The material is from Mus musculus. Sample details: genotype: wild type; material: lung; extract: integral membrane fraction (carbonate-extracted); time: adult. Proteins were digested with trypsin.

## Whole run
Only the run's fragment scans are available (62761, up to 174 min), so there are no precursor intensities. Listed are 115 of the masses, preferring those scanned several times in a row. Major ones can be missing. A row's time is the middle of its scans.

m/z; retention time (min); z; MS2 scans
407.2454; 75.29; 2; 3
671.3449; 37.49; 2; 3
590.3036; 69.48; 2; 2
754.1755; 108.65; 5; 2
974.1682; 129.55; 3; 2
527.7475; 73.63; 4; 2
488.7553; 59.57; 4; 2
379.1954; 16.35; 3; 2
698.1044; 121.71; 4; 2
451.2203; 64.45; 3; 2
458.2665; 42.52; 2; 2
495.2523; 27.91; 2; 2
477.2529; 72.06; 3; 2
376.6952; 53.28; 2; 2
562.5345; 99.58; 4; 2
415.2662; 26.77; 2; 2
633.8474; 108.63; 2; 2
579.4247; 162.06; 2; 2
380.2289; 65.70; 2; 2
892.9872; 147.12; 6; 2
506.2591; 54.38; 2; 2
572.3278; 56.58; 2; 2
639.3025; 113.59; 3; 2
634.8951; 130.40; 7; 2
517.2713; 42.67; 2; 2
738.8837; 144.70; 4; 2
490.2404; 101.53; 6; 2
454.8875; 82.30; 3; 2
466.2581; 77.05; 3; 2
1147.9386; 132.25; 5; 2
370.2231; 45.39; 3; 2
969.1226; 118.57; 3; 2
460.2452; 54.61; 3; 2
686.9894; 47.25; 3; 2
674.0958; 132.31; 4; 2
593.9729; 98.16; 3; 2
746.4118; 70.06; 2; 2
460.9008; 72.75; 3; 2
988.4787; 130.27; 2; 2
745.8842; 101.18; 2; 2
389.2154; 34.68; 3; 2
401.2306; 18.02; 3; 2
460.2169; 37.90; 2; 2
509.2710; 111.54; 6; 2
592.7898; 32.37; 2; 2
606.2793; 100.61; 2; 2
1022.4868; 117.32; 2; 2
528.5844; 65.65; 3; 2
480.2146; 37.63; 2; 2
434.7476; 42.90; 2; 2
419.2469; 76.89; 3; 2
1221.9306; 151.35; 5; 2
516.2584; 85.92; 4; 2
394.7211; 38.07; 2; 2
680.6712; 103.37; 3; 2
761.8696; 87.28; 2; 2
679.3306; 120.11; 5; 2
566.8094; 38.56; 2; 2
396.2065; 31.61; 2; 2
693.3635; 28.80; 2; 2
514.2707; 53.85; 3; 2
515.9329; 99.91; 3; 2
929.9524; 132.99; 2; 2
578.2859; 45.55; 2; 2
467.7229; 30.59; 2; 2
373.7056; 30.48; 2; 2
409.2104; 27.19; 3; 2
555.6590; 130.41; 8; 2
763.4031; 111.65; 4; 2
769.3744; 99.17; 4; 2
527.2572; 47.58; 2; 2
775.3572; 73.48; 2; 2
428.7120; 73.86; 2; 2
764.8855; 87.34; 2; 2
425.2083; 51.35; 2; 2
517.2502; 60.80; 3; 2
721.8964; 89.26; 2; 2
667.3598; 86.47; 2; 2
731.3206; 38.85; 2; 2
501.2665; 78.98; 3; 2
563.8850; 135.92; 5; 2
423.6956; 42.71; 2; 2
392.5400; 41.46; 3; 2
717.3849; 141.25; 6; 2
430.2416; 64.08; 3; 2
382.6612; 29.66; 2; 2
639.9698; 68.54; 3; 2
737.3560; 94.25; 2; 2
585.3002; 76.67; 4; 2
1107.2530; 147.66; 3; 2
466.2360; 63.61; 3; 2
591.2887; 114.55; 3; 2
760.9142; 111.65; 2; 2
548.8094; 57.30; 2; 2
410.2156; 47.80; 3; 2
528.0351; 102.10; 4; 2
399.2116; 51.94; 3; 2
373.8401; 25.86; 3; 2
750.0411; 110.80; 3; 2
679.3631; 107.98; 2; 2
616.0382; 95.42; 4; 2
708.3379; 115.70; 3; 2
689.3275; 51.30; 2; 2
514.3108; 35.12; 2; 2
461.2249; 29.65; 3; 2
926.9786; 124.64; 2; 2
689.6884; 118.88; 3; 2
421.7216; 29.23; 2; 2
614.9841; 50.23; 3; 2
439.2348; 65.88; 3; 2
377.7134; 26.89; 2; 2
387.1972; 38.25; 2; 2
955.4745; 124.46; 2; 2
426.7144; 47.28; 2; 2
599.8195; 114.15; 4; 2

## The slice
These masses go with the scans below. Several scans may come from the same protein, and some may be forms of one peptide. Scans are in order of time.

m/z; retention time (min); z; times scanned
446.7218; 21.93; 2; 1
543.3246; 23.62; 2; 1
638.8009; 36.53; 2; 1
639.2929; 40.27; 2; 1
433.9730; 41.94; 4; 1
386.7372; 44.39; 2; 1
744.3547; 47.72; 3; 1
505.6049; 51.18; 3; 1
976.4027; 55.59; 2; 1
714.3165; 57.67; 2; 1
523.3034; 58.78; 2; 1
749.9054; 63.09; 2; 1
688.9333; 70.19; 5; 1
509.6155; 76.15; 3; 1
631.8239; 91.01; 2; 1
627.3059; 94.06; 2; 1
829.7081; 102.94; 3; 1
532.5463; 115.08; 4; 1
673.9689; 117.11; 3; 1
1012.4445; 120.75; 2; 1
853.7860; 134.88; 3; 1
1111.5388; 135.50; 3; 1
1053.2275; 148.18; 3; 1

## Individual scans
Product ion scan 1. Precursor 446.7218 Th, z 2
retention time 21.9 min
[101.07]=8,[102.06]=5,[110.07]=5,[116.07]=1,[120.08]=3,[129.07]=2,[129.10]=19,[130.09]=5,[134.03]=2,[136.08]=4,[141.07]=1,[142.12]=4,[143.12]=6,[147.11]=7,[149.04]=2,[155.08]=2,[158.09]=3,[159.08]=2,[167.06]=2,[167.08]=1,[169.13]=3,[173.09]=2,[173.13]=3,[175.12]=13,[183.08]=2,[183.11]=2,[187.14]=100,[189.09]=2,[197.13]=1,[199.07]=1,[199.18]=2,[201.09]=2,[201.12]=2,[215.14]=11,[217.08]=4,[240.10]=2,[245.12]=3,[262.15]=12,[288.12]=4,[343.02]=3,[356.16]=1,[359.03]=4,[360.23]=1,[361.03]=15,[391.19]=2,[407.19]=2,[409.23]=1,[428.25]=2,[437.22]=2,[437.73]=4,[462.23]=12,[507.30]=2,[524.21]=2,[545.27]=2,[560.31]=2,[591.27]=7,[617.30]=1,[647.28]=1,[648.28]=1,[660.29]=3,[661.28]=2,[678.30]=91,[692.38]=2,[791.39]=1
Marked peaks: 175.12 (y1 +R), 262.15 (y2 +S), 391.19 (y3 +E), 462.23 (y4 +A), 591.27 (y5 +E), 678.30 (y6 +S), 791.39 (y7 +I), 215.14 (b2 +TI), 158.09 (y1-NH3), 245.12 (y2-NH3), 660.29 (y6-H2O), 661.28 (y6-NH3), 197.13 (b2-H2O), 187.14 (a2), 173.09 (int(EA-CO)), 173.13 (int(IS-CO)), 183.08 (int(EA-H2O)), 183.11 (int(IS-H2O)), 189.09 (int(SE-CO)), 199.07 (int(SE-H2O)), 201.09 (int(EA)), 201.12 (int(IS)), 217.08 (int(SE)), 288.12 (int(SEA)), 102.06 (Imm-E)
Top hit: TISEAESR
Match probability: 99%

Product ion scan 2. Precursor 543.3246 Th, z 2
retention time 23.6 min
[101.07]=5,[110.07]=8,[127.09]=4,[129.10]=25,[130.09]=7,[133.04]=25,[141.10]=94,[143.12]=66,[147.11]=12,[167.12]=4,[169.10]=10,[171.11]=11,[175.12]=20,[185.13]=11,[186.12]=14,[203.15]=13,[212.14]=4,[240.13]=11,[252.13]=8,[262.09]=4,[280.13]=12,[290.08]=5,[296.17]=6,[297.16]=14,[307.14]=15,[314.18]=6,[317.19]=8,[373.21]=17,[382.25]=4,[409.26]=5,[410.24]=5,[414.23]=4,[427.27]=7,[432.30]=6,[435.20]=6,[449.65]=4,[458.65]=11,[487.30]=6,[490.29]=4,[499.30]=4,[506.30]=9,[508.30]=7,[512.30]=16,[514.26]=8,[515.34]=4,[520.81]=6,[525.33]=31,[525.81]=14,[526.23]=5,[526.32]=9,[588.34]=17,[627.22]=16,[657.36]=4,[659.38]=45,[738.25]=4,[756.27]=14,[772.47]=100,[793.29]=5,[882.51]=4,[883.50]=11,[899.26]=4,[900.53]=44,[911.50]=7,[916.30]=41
Marked peaks: 175.12 (y1 +R), 317.19 (y3 +AA), 487.30 (y5 +AV), 772.47 (y8 +TAL), 314.18 (b3 +QGK), 296.17 (b3-H2O), 297.16 (b3-NH3), 101.07 (a1)
Top hit: QGKTALAVAAR
Match probability: 90%

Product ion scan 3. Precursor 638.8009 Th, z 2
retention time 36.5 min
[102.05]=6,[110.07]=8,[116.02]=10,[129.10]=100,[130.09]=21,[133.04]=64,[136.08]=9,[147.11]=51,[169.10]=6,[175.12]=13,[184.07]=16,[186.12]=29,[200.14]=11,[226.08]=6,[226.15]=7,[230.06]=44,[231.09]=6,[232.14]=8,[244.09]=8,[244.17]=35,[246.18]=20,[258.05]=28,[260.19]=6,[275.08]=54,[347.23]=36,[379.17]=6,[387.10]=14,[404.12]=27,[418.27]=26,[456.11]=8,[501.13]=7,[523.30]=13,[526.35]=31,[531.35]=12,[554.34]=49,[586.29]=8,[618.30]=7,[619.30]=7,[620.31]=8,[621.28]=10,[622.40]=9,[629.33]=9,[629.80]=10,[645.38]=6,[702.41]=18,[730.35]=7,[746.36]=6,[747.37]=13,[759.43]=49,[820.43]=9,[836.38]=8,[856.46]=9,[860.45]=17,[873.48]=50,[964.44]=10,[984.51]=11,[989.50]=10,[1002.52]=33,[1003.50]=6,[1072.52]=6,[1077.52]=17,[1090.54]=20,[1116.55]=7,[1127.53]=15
Marked peaks: 147.11 (y1 +K), 246.18 (y2 +V), 347.23 (y3 +T), 418.27 (y4 +A), 531.35 (y5 +L), 702.41 (y7 +GN), 759.43 (y8 +G), 873.48 (y9 +N), 1002.52 (y10 +E), 1116.55 (y11 +N), 275.08 (b2 +C(cam)N), 404.12 (b3 +E), 129.10 (y1-H2O), 130.09 (y1-NH3), 856.46 (y9-NH3), 984.51 (y10-H2O), 258.05 (b2-NH3), 387.10 (b3-NH3), 501.13 (b4-NH3), 133.04 (a1), 226.08 (int(NE-H2O)), 244.09 (int(NE)), 102.05 (Imm-E)
Top hit: C(cam)NENGGNLATVK
Match probability: 99%

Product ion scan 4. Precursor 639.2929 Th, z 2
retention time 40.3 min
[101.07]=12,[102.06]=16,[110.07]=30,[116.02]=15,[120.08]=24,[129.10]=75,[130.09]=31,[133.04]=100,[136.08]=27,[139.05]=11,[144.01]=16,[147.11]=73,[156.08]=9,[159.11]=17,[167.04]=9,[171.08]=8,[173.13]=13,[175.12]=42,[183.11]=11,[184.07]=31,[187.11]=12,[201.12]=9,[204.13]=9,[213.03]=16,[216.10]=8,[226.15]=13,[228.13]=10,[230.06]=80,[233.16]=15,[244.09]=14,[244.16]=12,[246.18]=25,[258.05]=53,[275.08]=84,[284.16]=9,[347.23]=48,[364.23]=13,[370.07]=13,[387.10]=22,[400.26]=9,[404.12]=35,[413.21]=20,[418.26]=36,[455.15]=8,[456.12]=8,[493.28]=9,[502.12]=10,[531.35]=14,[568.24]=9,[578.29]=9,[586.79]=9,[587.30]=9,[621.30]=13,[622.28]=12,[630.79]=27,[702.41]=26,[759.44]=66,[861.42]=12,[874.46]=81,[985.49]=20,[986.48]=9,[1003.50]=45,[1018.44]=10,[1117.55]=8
Compared with scan 3, the neutral mass is about 0.98 Da heavier. Shared peaks include that scan's b3, y1, y2, y3, y4, y5, y7 and y8. Shifted by that mass: scan 3's y9 to 874.46, y10 to 1003.50, y11 to 1117.55.
Marked peaks: 147.11 (y1 +K), 246.18 (y2 +V), 347.23 (y3 +T), 418.26 (y4 +A), 531.35 (y5 +L), 702.41 (y7 +GN), 759.44 (y8 +G), 874.46 (y9 +N(deam)), 1003.50 (y10 +E), 1117.55 (y11 +N), 275.08 (b2 +C(cam)N), 404.12 (b3 +E), 129.10 (y1-H2O), 130.09 (y1-NH3), 400.26 (y4-H2O), 985.49 (y10-H2O), 986.48 (y10-NH3), 258.05 (b2-NH3), 387.10 (b3-NH3), 502.12 (b4-NH3), 133.04 (a1), 173.13 (int(TV-CO)), 183.11 (int(TV-H2O)), 201.12 (int(TV)), 216.10 (int(NE-CO)), 228.13 (int(NL)), 244.09 (int(NE)), 102.06 (Imm-E)
Top hit: C(cam)NEN(deam)GGNLATVK
Match probability: 99%

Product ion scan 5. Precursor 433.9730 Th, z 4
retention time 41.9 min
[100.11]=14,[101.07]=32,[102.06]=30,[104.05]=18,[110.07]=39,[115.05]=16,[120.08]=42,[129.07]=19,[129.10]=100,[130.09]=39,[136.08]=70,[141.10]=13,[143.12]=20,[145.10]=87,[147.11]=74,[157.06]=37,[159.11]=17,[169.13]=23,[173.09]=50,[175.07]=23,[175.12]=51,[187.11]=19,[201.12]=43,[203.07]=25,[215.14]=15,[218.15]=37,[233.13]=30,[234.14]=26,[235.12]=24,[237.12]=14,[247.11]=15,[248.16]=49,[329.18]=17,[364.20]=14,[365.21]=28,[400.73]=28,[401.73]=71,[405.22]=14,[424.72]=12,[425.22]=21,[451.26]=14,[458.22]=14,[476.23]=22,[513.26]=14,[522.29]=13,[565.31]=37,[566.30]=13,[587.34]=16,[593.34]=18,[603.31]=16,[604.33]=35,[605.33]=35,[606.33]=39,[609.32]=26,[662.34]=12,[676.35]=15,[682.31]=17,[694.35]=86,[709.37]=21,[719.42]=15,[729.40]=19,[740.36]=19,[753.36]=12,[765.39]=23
Marked peaks: 147.11 (y1 +K), 218.15 (y2 +A), 476.23 (y4 +EE), 662.34 (y6 +SV), 587.34 (y10 2+), 709.37 (y12 2+ +ED), 203.07 (b2 +SD), 129.10 (y1-H2O), 130.09 (y1-NH3), 201.12 (y2-NH3), 329.18 (y3-H2O), 458.22 (y4-H2O), 175.07 (a2), 101.07 (Imm-Q), 102.06 (Imm-E)
Top hit: SDLEDKRQVSVEEAK
Match probability: 99%

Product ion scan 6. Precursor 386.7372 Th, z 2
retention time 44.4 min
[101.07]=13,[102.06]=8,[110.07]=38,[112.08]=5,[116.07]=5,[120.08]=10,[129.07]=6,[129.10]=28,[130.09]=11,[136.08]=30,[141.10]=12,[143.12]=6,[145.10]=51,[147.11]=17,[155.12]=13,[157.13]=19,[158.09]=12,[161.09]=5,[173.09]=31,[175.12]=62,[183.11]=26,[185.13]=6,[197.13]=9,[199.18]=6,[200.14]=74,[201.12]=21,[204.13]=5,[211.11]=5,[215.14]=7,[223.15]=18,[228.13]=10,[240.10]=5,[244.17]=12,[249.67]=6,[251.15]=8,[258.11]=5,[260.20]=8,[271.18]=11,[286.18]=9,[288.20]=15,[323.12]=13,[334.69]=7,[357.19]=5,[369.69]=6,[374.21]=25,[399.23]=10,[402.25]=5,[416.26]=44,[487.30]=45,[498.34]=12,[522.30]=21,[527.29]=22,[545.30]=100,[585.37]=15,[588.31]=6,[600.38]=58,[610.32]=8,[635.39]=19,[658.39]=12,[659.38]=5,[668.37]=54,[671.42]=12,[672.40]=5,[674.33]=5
Marked peaks: 175.12 (y1 +R), 374.21 (y3 +QA), 487.30 (y4 +L), 600.38 (y5 +L), 671.42 (y6 +A), 173.09 (b2 +TA), 286.18 (b3 +L), 158.09 (y1-NH3), 357.19 (y3-NH3), 145.10 (a2), 101.07 (Imm-Q)
Top hit: TALLQAR
Match probability: 75%
Could also be: other, probability 25%

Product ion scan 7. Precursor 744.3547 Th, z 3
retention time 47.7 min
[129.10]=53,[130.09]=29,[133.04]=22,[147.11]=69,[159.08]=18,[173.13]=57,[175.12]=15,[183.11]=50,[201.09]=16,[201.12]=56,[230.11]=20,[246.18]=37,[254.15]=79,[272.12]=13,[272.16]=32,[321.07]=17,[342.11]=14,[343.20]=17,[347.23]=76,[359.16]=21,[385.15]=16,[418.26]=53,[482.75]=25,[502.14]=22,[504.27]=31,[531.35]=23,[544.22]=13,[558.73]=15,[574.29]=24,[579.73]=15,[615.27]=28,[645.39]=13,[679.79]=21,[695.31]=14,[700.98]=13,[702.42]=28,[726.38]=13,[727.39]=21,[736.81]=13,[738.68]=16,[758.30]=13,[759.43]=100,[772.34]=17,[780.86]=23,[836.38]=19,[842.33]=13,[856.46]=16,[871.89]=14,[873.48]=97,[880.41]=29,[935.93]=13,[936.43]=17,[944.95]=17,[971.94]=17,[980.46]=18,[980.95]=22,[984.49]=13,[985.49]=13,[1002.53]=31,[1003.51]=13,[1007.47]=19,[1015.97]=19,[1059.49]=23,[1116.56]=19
Relative to scan 3, this peptide measures about 954.46 Da heavier. The peaks in common include that scan's y3, y4, y5, y7, y8, y9, y10 and y11.
Marked peaks: 147.11 (y1 +K), 246.18 (y2 +V), 347.23 (y3 +T), 418.26 (y4 +A), 531.35 (y5 +L), 645.39 (y6 +N), 702.42 (y7 +G), 759.43 (y8 +G), 873.48 (y9 +N), 1002.53 (y10 +E), 1116.56 (y11 +N), 780.86 (y14 2+ +HRC(triox)), 880.41 (y16 2+ +AQ), 980.46 (y18 2+ +AE), 1015.97 (y19 2+ +A), 1059.49 (y20 2+ +S), 201.12 (b2 +LS), 272.16 (b3 +A), 343.20 (b4 +A), 482.75 (b9 2+), 615.27 (b11 2+ +C(triox)N), 679.79 (b12 2+ +E), 736.81 (b13 2+ +N), 129.10 (y1-H2O), 130.09 (y1-NH3), 856.46 (y9-NH3), 985.49 (y10-NH3), 772.34 (y14-NH3 2+), 836.38 (y15-NH3 2+), 871.89 (y16-NH3 2+), 935.93 (y17-H2O 2+), 936.43 (y17-NH3 2+), 971.94 (y18-NH3 2+), 1007.47 (y19-NH3 2+), 183.11 (b2-H2O), 254.15 (b3-H2O), 842.33 (b16-NH3 2+), 173.13 (a2), 738.68 (precursor-NH3 3+), 159.08 (int(SA)), 201.09 (int(AE)), 230.11 (int(SAA)), 272.12 (int(AAE)), 359.16 (int(SAAE))
Top hit: LSAAEAQHRC(triox)NENGGNLATVK
Match probability: 85%
Could also be: other, probability 15%

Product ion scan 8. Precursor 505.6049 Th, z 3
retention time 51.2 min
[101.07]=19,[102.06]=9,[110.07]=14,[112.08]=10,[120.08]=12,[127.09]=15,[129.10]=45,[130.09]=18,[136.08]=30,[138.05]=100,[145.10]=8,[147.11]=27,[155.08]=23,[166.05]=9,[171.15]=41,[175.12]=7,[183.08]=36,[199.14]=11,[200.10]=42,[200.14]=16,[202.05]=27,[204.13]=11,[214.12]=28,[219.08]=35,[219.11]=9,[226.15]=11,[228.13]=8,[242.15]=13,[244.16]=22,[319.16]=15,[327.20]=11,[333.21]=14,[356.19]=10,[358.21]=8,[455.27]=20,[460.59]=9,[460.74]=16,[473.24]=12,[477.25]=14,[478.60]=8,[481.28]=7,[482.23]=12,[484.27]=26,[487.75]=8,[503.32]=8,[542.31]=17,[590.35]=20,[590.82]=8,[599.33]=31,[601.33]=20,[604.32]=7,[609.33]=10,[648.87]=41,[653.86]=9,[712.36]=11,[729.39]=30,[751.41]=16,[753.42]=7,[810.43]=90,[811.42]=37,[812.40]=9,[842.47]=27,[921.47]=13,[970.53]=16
Marked peaks: 147.11 (y1 +K), 244.16 (y2 +P), 358.21 (y3 +N), 473.24 (y4 +D), 601.33 (y5 +K), 729.39 (y6 +Q), 842.47 (y7 +I), 970.53 (y8 +Q), 542.31 (y9 2+ +L), 599.33 (y10 2+ +N), 648.87 (y11 2+ +V), 219.08 (b2 +AM(ox)), 129.10 (y1-H2O), 130.09 (y1-NH3), 226.15 (y2-H2O), 712.36 (y6-NH3), 356.19 (y6-H2O 2+), 477.25 (y8-NH3 2+), 590.82 (y10-NH3 2+), 155.08 (b2-CH4SO), 481.28 (b5-CH4SO), 609.33 (b6-CH4SO), 484.27 (precursor-CH4SO 3+), 327.20 (int(VNL)), 101.07 (Imm-Q)
Top hit: AM(ox)VNLQIQKDNPK
Match probability: 99%

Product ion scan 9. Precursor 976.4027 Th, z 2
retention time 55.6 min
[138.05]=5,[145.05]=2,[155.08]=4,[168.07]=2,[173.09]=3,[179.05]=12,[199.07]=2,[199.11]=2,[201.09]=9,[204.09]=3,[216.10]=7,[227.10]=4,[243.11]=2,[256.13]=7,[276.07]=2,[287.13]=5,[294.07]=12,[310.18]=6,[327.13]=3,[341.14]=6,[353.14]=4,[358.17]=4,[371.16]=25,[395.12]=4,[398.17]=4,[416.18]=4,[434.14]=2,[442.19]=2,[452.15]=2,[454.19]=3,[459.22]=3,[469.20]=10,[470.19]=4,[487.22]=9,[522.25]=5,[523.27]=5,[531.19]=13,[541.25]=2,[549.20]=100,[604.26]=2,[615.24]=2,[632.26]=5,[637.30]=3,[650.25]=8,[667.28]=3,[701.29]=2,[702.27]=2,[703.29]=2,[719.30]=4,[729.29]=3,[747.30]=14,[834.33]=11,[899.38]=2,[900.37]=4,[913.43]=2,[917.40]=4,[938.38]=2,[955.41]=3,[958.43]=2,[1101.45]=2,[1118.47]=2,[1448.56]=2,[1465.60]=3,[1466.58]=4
Marked peaks: 179.05 (y1 +C(cam)), 294.07 (y2 +D), 395.12 (y3 +T), 452.15 (y4 +G), 549.20 (y5 +P), 650.25 (y6 +T), 747.30 (y7 +P), 834.33 (y8 +S), 1465.60 (y13), 201.09 (b2 +AE), 416.18 (b4 +SQ), 487.22 (b5 +A), 955.41 (b9), 1118.47 (b10 +Y), 276.07 (y2-H2O), 434.14 (y4-H2O), 531.19 (y5-H2O), 729.29 (y7-H2O), 1448.56 (y13-NH3), 398.17 (b4-H2O), 469.20 (b5-H2O), 938.38 (b9-NH3), 1101.45 (b10-NH3), 173.09 (a2), 459.22 (a5), 155.08 (int(PG)), 199.11 (int(PT)), 216.10 (int(SQ)), 227.10 (int(PE)), 243.11 (int(NQ)), 256.13 (int(TPG)), 287.13 (int(SQA)), 341.14 (int(PEN)), 371.16 (int(PGTD)), 632.26 (int(PENQY)), 719.30 (int(PENQYS))
Top hit: AESQAPENQYSPTPGTDC(cam)
Match probability: 99%

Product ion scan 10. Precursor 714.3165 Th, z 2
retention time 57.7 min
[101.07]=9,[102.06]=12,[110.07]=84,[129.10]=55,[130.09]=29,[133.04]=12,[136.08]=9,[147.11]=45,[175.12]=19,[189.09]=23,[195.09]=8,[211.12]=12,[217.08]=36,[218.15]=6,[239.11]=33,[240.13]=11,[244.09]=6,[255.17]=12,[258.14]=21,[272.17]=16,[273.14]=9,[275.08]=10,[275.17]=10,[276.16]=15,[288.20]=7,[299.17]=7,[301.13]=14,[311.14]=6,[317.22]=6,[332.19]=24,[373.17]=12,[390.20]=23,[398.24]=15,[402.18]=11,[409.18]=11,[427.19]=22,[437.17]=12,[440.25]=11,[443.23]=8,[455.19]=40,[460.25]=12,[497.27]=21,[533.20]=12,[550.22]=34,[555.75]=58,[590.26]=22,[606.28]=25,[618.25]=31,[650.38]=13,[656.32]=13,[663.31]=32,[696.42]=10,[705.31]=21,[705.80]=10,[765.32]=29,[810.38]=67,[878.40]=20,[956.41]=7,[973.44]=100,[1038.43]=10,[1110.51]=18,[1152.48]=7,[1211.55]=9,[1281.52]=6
Marked peaks: 147.11 (y1 +K), 276.16 (y2 +E), 390.20 (y3 +N), 550.22 (y4 +C(cam)), 663.31 (y5 +L), 810.38 (y6 +F), 973.44 (y7 +Y), 1110.51 (y8 +H), 555.75 (y8 2+), 1211.55 (y9 +T), 606.28 (y9 2+), 217.08 (b2 +SE), 455.19 (b4 +TH), 618.25 (b5 +Y), 765.32 (b6 +F), 878.40 (b7 +L), 1038.43 (b8 +C(cam)), 1152.48 (b9 +N), 1281.52 (b10 +E), 129.10 (y1-H2O), 130.09 (y1-NH3), 258.14 (y2-H2O), 373.17 (y3-NH3), 533.20 (y4-NH3), 956.41 (y7-NH3), 437.17 (b4-H2O), 189.09 (a2), 427.19 (a4), 590.26 (a5), 705.31 (precursor-H2O 2+), 705.80 (precursor-NH3 2+), 211.12 (int(TH-CO)), 239.11 (int(TH)), 244.09 (int(NE)), 273.14 (int(HY-CO)), 275.08 (int(C(cam)N)), 301.13 (int(HY)), 311.14 (int(YF)), 402.18 (int(THY)), 102.06 (Imm-E), 110.07 (Imm-H), 133.04 (Imm-C(cam)), 136.08 (Imm-Y)
Top hit: SETHYFLC(cam)NEK
Match probability: 99%

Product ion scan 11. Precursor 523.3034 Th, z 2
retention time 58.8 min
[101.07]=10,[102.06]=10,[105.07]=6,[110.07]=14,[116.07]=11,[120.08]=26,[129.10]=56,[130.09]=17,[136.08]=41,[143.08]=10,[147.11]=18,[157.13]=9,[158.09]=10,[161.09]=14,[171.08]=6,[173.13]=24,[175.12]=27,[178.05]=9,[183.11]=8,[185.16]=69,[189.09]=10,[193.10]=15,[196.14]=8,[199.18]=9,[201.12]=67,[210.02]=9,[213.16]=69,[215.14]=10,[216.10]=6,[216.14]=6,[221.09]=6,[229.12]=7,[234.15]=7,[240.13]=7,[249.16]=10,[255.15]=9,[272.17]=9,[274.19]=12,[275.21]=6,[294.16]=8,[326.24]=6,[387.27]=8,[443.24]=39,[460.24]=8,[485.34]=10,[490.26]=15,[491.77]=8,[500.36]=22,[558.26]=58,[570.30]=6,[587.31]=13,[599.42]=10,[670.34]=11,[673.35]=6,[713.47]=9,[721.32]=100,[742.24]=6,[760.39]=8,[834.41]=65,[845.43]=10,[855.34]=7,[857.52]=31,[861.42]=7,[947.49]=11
Marked peaks: 175.12 (y1 +R), 274.19 (y2 +V), 387.27 (y3 +L), 500.36 (y4 +I), 599.42 (y5 +V), 713.47 (y6 +N), 857.52 (y8 +GS), 189.09 (b2 +ST), 158.09 (y1-NH3), 171.08 (b2-H2O), 161.09 (a2)
Top hit: STGSNVILVR
Match probability: 90%

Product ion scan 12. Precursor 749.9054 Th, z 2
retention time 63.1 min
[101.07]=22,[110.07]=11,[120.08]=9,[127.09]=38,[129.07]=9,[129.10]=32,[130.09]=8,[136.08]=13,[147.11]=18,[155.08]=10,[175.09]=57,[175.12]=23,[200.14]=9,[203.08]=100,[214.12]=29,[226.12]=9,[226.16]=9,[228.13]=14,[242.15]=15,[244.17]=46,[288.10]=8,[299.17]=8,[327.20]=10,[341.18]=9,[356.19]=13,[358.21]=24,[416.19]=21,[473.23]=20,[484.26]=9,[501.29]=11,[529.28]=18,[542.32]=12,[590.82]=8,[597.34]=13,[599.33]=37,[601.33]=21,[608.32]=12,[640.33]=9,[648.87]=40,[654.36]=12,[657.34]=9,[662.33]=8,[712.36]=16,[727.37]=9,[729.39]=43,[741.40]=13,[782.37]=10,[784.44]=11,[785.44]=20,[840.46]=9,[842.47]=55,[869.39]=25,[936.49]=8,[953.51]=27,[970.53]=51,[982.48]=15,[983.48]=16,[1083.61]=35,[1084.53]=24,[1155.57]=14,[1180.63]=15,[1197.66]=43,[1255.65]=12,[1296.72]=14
Compared with scan 8, this peptide measures about 16.00 Da lighter. Shared peaks include scan 8's y4, y5, y6, y7, y8, y9 2+, y10 2+ and y11 2+. Shifted by that mass: that scan's b2 to 203.08.
Marked peaks: 147.11 (y1 +K), 244.17 (y2 +P), 358.21 (y3 +N), 473.23 (y4 +D), 601.33 (y5 +K), 729.39 (y6 +Q), 842.47 (y7 +I), 970.53 (y8 +Q), 1083.61 (y9 +L), 542.32 (y9 2+), 1197.66 (y10 +N), 599.33 (y10 2+), 1296.72 (y11 +V), 648.87 (y11 2+), 203.08 (b2 +AM), 416.19 (b4 +VN), 529.28 (b5 +L), 657.34 (b6 +Q), 1255.65 (b11), 129.10 (y1-H2O), 130.09 (y1-NH3), 226.16 (y2-H2O), 341.18 (y3-NH3), 712.36 (y6-NH3), 356.19 (y6-H2O 2+), 953.51 (y8-NH3), 1180.63 (y10-NH3), 590.82 (y10-NH3 2+), 175.09 (a2), 501.29 (a5), 741.40 (precursor-NH3 2+), 200.14 (int(NL-CO)), 214.12 (int(VN)), 228.13 (int(NL)), 242.15 (int(LQ)), 327.20 (int(VNL)), 101.07 (Imm-Q)
Top hit: AMVNLQIQKDNPK
Match probability: 99%

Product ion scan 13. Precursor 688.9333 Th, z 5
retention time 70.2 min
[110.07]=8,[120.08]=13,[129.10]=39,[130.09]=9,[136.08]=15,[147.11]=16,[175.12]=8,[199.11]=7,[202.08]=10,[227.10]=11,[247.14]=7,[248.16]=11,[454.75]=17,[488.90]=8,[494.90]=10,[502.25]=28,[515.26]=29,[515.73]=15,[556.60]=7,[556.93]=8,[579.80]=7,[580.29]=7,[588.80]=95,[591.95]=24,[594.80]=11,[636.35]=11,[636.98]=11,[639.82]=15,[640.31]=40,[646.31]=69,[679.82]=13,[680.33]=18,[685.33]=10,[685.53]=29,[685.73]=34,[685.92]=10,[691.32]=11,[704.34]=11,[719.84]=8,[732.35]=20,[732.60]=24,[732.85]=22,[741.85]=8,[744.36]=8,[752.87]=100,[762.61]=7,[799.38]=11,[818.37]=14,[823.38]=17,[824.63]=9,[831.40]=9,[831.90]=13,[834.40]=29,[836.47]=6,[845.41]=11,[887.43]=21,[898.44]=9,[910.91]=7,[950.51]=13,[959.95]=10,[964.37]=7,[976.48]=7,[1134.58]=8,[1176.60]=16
Marked peaks: no ion series assigned
Top hit: unknown

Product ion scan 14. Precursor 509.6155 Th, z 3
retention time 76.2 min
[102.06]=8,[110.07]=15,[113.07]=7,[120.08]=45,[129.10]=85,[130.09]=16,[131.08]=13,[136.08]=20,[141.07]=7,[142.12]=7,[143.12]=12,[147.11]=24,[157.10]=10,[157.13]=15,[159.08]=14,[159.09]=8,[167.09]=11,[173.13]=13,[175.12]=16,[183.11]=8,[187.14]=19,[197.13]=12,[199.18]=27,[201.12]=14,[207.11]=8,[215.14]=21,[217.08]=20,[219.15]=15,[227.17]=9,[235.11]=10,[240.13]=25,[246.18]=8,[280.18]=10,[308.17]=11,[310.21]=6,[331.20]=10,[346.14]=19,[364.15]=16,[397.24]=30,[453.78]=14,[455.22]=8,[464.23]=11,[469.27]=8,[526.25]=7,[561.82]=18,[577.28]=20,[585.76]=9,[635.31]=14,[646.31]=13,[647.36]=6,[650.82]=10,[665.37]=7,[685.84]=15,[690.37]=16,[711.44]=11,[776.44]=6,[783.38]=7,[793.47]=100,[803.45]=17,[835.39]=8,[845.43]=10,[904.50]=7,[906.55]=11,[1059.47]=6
Marked peaks: 147.11 (y1 +K), 469.27 (y4 +PPQ), 793.47 (y7 +PAR), 397.24 (y7 2+), 906.55 (y8 +L), 453.78 (y8 2+), 561.82 (y10 2+ +SE), 159.08 (b2 +GT), 129.10 (y1-H2O), 130.09 (y1-NH3), 776.44 (y7-NH3), 141.07 (b2-H2O), 240.13 (b3-H2O), 131.08 (a2), 346.14 (int(FSE-H2O)), 364.15 (int(FSE)), 647.36 (int(PARPPQ)), 102.06 (Imm-E), 120.08 (Imm-F)
Top hit: GTVFSELPARPPQK
Match probability: 90%
Probable second peptide in the scan: LTLISEDVK/2 at m/z 509.29, with 215.14 (b2), 246.18 (y2), 577.28 (y5), 690.37 (y6), 803.45 (y7), 904.50 (y8)

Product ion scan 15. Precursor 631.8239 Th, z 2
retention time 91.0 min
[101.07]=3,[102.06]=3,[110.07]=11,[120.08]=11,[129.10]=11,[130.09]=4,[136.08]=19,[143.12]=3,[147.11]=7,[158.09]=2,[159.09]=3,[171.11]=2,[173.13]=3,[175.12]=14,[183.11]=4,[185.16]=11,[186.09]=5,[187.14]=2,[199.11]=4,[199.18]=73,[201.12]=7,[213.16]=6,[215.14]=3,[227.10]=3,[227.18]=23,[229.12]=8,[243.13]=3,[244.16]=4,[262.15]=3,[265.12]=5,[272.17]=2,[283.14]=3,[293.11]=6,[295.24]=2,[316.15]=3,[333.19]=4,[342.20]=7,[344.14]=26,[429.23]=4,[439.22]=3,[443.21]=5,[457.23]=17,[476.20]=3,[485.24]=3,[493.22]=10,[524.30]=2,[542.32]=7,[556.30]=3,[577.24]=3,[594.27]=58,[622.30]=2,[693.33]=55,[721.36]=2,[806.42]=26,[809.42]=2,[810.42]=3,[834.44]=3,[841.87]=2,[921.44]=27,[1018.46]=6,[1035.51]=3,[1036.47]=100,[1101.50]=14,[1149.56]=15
Marked peaks: 175.12 (y1 +R), 262.15 (y2 +S), 333.19 (y3 +A), 493.22 (y4 +C(cam)), 594.27 (y5 +T), 693.33 (y6 +V), 806.42 (y7 +L), 921.44 (y8 +D), 1036.47 (y9 +D), 1149.56 (y10 +L), 227.18 (b2 +LL), 342.20 (b3 +D), 457.23 (b4 +D), 158.09 (y1-NH3), 476.20 (y4-NH3), 1018.46 (y9-H2O), 439.22 (b4-H2O), 199.18 (a2), 429.23 (a4), 173.13 (int(VT-CO)), 183.11 (int(VT-H2O)), 185.16 (int(LV-CO)), 201.12 (int(VT)), 213.16 (int(LV)), 229.12 (int(LD)), 344.14 (int(LDD)), 443.21 (int(DDLV))
Top hit: LLDDLVTC(cam)ASR
Match probability: 99%

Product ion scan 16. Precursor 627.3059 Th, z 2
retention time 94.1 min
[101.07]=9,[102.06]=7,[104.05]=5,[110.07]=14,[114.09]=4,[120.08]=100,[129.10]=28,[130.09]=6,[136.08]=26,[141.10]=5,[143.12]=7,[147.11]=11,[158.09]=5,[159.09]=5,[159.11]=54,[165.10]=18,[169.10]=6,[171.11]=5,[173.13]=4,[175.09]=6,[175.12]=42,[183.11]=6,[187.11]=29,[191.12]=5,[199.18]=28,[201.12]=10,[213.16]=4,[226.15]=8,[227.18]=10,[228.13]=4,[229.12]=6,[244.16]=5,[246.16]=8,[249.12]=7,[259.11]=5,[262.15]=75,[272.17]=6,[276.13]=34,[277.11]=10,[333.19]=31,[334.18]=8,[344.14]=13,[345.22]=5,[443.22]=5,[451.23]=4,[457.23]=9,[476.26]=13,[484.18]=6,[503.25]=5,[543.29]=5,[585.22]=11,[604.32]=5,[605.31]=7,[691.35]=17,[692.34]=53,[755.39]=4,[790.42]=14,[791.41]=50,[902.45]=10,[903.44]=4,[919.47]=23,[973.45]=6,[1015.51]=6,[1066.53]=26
Relative to scan 15, the neutral mass is about 9.04 Da lighter. Recurring here: that scan's b2, b4, y1, y2 and y3. Moved by the same mass: scan 15's y4 to 484.18, y5 to 585.22.
Marked peaks: 175.12 (y1 +R), 262.15 (y2 +S), 333.19 (y3 +A), 484.18 (y4 +C(triox)), 585.22 (y5 +T), 227.18 (b2 +LL), 457.23 (b4 +DD), 158.09 (y1-NH3), 199.18 (a2), 344.14 (int(LDD))
Top hit: LLDDLVTC(triox)ASR
Match probability: 90%

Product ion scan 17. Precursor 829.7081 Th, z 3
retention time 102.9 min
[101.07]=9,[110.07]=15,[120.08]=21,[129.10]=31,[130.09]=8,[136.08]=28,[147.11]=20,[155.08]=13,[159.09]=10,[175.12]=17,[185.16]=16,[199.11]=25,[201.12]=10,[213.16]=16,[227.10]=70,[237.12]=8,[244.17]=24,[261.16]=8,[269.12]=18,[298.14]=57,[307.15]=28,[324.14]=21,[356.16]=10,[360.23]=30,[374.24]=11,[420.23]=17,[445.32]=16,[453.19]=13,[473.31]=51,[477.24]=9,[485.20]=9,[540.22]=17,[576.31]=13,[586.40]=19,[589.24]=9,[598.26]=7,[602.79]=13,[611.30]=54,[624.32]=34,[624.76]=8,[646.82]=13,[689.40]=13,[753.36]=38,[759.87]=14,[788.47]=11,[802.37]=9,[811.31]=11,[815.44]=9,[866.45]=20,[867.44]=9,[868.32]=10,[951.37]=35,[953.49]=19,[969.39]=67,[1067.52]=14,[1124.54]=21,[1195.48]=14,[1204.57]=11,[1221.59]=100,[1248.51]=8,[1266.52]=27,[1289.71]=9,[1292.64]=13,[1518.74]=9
Marked peaks: 147.11 (y1 +K), 307.15 (y2 +C(cam)), 420.23 (y3 +L), 624.32 (y5 +GF), 753.36 (y6 +E), 866.45 (y7 +I), 953.49 (y8 +S), 477.24 (y8 2+), 1067.52 (y9 +N), 1124.54 (y10 +G), 1221.59 (y11 +P), 611.30 (y11 2+), 1292.64 (y12 +A), 646.82 (y12 2+), 1518.74 (y14 +PE), 759.87 (y14 2+), 324.14 (b2 +WH), 453.19 (b3 +E), 540.22 (b4 +S), 811.31 (b6 +PC(pam)), 969.39 (b8 +GT), 485.20 (b8 2+), 1195.48 (b10 +PE), 1266.52 (b11 +A), 129.10 (y1-H2O), 130.09 (y1-NH3), 1204.57 (y11-NH3), 602.79 (y11-NH3 2+), 951.37 (b8-H2O), 589.24 (b10-H2O 2+), 1248.51 (b11-H2O), 624.76 (b11-H2O 2+), 155.08 (int(PG)), 199.11 (int(TP)), 201.12 (int(SI)), 227.10 (int(PE)), 261.16 (int(FL)), 269.12 (int(PGN)), 298.14 (int(PEA)), 356.16 (int(PGNS)), 110.07 (Imm-H), 120.08 (Imm-F), 159.09 (Imm-W)
Top hit: WHESPC(pam)GTPEAPGNSIEGFLC(cam)K
Match probability: 70%
Could also be: other, probability 30%

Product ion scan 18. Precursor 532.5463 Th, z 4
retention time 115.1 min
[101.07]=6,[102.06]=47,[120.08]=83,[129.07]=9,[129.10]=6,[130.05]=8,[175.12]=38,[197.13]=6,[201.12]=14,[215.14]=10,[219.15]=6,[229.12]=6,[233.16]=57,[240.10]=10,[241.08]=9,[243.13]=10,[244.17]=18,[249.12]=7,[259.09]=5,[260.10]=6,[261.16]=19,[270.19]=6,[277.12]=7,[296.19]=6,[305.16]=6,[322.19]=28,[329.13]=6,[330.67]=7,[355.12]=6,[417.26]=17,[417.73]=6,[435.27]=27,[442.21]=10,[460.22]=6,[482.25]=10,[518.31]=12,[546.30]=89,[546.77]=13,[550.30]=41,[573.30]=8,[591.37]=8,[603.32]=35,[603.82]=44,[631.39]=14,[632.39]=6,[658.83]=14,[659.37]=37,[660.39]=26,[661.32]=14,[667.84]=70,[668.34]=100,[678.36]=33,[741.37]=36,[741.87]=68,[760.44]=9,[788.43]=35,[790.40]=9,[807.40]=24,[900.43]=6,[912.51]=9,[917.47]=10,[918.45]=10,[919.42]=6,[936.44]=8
Marked peaks: 244.17 (y2 +PK), 912.51 (y8), 260.10 (b2 +C(cam)V), 460.22 (b4 +SL), 573.30 (b5 +I), 129.10 (y1-H2O), 660.39 (y6-H2O), 329.13 (b3-H2O), 442.21 (b4-H2O)
Top hit: C(cam)VSLILDLSLTPHPSHLPK
Match probability: 90%
Probable second peptide in the scan: RLFELEEQDLFR/3 at m/z 532.28, with 175.12 (y1), 270.19 (b2), 322.19 (y2), 417.26 (b3), 546.30 (b4), 550.30 (y4), 678.36 (y5), 788.43 (b6), 807.40 (y6), 917.47 (b7), 936.44 (y7)

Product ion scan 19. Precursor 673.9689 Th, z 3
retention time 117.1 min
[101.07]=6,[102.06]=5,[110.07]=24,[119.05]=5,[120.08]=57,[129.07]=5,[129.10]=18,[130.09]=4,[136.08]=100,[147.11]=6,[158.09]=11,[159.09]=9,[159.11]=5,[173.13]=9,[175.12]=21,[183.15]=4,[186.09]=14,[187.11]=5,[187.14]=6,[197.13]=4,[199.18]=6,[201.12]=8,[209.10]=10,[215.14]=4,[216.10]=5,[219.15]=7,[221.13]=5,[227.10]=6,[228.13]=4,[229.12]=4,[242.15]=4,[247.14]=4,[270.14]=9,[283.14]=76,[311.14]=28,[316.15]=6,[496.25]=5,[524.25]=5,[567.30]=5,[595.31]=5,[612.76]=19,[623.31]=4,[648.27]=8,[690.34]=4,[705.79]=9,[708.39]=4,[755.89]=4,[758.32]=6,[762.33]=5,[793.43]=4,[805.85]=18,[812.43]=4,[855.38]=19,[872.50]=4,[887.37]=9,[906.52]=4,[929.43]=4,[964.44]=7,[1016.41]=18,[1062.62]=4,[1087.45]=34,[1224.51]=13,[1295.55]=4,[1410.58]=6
Marked peaks: no ion series assigned
Top hit: none found

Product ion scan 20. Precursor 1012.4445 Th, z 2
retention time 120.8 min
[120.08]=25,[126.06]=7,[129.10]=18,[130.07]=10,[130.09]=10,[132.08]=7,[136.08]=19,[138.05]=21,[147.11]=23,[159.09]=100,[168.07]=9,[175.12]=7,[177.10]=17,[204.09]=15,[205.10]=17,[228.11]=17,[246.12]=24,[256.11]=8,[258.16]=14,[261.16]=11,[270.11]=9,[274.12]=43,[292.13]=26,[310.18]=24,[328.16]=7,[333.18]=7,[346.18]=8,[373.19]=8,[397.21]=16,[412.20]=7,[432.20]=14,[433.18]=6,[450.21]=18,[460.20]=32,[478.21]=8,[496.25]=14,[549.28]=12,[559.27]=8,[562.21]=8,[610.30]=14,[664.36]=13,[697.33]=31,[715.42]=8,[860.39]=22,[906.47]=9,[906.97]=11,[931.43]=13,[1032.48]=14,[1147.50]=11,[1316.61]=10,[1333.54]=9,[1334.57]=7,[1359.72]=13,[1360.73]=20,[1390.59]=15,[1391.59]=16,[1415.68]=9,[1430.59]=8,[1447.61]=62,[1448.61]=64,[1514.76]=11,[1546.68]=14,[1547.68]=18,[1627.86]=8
Marked peaks: 147.11 (y1 +K), 310.18 (y2 +Y), 496.25 (y3 +W), 610.30 (y4 +N), 697.33 (y5 +S), 860.39 (y6 +Y), 931.43 (y7 +A), 1032.48 (y8 +T), 1147.50 (y9 +D), 1390.59 (y12 +GGE), 1447.61 (y13 +G), 1546.68 (y14 +V), 205.10 (b2 +GF), 292.13 (b3 +S), 478.21 (b4 +W), 129.10 (y1-H2O), 130.09 (y1-NH3), 1430.59 (y13-NH3), 274.12 (b3-H2O), 460.20 (b4-H2O), 559.27 (b5-H2O), 177.10 (a2), 450.21 (a4), 373.19 (int(SWV)), 120.08 (Imm-F), 136.08 (Imm-Y), 159.09 (Imm-W), 1391.59 (y12 iso1), 1448.61 (y13 iso1), 1547.68 (y14 iso1)
Top hit: GFSWVGGGEDTAYSNWYK
Match probability: 99%

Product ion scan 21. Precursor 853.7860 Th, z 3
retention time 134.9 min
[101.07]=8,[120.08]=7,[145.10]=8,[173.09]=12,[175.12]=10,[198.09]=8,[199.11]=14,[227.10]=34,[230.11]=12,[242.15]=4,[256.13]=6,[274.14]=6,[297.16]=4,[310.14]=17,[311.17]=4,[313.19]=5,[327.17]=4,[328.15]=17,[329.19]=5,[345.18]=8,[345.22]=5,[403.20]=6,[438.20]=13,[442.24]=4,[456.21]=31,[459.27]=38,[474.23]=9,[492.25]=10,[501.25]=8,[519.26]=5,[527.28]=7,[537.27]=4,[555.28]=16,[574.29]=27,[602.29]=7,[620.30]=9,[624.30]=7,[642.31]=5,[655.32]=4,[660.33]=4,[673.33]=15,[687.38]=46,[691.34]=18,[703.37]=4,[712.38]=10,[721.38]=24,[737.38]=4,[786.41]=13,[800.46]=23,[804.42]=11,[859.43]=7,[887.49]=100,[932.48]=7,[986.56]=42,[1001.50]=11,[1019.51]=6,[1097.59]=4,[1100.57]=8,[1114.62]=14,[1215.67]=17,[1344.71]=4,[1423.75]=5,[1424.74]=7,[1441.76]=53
Marked peaks: no ion series assigned
Top hit: none found

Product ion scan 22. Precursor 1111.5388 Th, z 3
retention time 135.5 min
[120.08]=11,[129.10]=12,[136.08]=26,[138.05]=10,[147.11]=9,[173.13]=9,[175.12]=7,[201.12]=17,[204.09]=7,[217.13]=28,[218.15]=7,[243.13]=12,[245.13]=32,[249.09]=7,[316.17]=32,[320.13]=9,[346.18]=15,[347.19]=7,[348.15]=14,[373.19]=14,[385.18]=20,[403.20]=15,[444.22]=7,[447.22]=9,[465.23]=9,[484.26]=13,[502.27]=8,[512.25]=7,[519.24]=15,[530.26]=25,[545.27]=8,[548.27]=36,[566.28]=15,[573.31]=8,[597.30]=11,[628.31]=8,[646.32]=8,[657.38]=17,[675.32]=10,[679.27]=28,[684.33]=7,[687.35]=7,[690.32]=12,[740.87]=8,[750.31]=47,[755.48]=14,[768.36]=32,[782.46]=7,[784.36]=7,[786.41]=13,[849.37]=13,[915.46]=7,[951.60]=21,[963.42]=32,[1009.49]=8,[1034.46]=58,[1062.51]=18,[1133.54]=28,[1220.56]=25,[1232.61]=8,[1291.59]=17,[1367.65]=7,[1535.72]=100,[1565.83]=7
Marked peaks: 147.11 (y1 +K), 218.15 (y2 +A), 347.19 (y3 +E), 519.24 (y5 +GD), 679.27 (y6 +C(cam)), 750.31 (y7 +A), 849.37 (y8 +V), 963.42 (y9 +N), 1034.46 (y10 +A), 1220.56 (y12 +SV), 1291.59 (y13 +A), 1535.72 (y15 +PF), 768.36 (y15 2+), 201.12 (b2 +VT), 465.23 (b4 +YT), 566.28 (b5 +T), 1009.49 (b9), 129.10 (y1-H2O), 346.18 (b3-H2O), 447.22 (b4-H2O), 548.27 (b5-H2O), 1367.65 (b13-H2O), 173.13 (a2), 217.13 (int(PF-CO)), 243.13 (int(LE)), 245.13 (int(PF)), 316.17 (int(PFA)), 373.19 (int(PFQ)), 403.20 (int(PFAS)), 444.22 (int(PFQA)), 502.27 (int(PFASV)), 545.27 (int(PFQAT)), 573.31 (int(PFASVA)), 646.32 (int(PFQATT)), 120.08 (Imm-F), 136.08 (Imm-Y)
Top hit: VTYTTPFQATTSSLEAVPFASVANVAC(cam)GDEAK
Match probability: 99%

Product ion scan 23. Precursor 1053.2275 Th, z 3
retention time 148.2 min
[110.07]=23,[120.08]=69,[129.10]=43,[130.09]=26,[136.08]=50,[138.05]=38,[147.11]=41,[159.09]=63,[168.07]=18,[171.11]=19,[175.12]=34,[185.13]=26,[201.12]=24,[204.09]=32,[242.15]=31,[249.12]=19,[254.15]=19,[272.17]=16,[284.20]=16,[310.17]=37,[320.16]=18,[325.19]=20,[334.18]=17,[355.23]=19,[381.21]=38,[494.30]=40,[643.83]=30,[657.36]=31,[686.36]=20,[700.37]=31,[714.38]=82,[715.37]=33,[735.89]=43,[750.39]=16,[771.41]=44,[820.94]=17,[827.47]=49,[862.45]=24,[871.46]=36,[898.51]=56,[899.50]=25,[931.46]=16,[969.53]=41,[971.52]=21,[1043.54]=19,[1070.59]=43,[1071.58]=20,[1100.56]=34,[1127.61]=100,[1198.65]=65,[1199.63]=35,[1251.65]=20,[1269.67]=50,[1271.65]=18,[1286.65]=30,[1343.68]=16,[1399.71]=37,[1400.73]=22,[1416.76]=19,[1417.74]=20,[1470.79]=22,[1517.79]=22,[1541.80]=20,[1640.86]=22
Marked peaks: 147.11 (y1 +K), 310.17 (y2 +Y), 381.21 (y3 +A), 494.30 (y4 +L), 657.36 (y5 +Y), 714.38 (y6 +G), 827.47 (y7 +L), 898.51 (y8 +A), 969.53 (y9 +A), 1070.59 (y10 +T), 1127.61 (y11 +G), 1198.65 (y12 +A), 1269.67 (y13 +A), 1416.76 (y14 +F), 1517.79 (y15 +T), 171.11 (b2 +GL), 971.52 (b10), 1100.56 (b11 +E), 1286.65 (b12 +W), 643.83 (b12 2+), 1399.71 (b13 +I), 700.37 (b13 2+), 1470.79 (b14 +A), 735.89 (b14 2+), 1541.80 (b15 +A), 771.41 (b15 2+), 1640.86 (b16 +V), 820.94 (b16 2+), 871.46 (b17 2+ +T), 129.10 (y1-H2O), 130.09 (y1-NH3), 750.39 (y15-H2O 2+), 862.45 (b17-H2O 2+), 185.13 (int(IA)), 201.12 (int(LS)), 242.15 (int(AAV)), 249.12 (int(TF)), 320.16 (int(TFA)), 334.18 (int(LGY)), 355.23 (int(IAAV)), 120.08 (Imm-F), 136.08 (Imm-Y), 159.09 (Imm-W)
Top hit: GLSSNSAVRVEWIAAVTFAAGTAALGYLAYK
Match probability: 99%

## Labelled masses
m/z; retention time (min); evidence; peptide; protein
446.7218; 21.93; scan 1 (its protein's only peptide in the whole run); TISEAESR; Tvp23b (rests on one peptide)
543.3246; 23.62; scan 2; QGKTALAVAAR; Ankdd1b
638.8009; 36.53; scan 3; C(cam)NENGGNLATVK; Cd93
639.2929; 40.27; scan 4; C(cam)NEN(deam)GGNLATVK; Cd93
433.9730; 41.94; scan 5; SDLEDKRQVSVEEAK; Rala
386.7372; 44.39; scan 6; TALLQAR (uncertain); -
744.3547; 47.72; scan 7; LSAAEAQHRC(triox)NENGGNLATVK; Cd93
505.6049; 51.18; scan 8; AM(ox)VNLQIQKDNPK; Cisd1
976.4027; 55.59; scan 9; AESQAPENQYSPTPGTDC(cam); Cd93
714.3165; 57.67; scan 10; SETHYFLC(cam)NEK; Cd93
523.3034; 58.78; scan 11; STGSNVILVR; Lrp4
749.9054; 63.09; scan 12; AMVNLQIQKDNPK; Cisd1
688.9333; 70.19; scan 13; not assigned; -
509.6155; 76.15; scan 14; GTVFSELPARPPQK; Cd93
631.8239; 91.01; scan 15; LLDDLVTC(cam)ASR; Cd93
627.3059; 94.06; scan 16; LLDDLVTC(triox)ASR; Cd93
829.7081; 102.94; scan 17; WHESPC(pam)GTPEAPGNSIEGFLC(cam)K (uncertain); Cd93, if the peptide is right
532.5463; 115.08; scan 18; C(cam)VSLILDLSLTPHPSHLPK; Cd93
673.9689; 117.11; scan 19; not assigned; -
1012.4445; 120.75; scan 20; GFSWVGGGEDTAYSNWYK; Cd93
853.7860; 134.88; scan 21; not assigned; -
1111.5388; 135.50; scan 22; VTYTTPFQATTSSLEAVPFASVANVAC(cam)GDEAK; Cd93
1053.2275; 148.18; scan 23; GLSSNSAVRVEWIAAVTFAAGTAALGYLAYK; Cisd1

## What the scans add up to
- Scans 3, 4, 7, 9, 10, 14, 15, 16, 18, 20 and 22: 9 peptides of Complement component C1q receptor (Cd93, O89103). These scans cover residues 43-63, 112-129, 140-158, 198-240, 290-300, 467-480 and 627-644 of its 644 residues. Scan 17 may belong here too.
- Scans 8, 12 and 23: 2 peptides of CDGSH iron-sulfur domain-containing protein 1 (Cisd1, Q91WS0). These scans cover residues 2-32 and 43-55 of its 108 residues.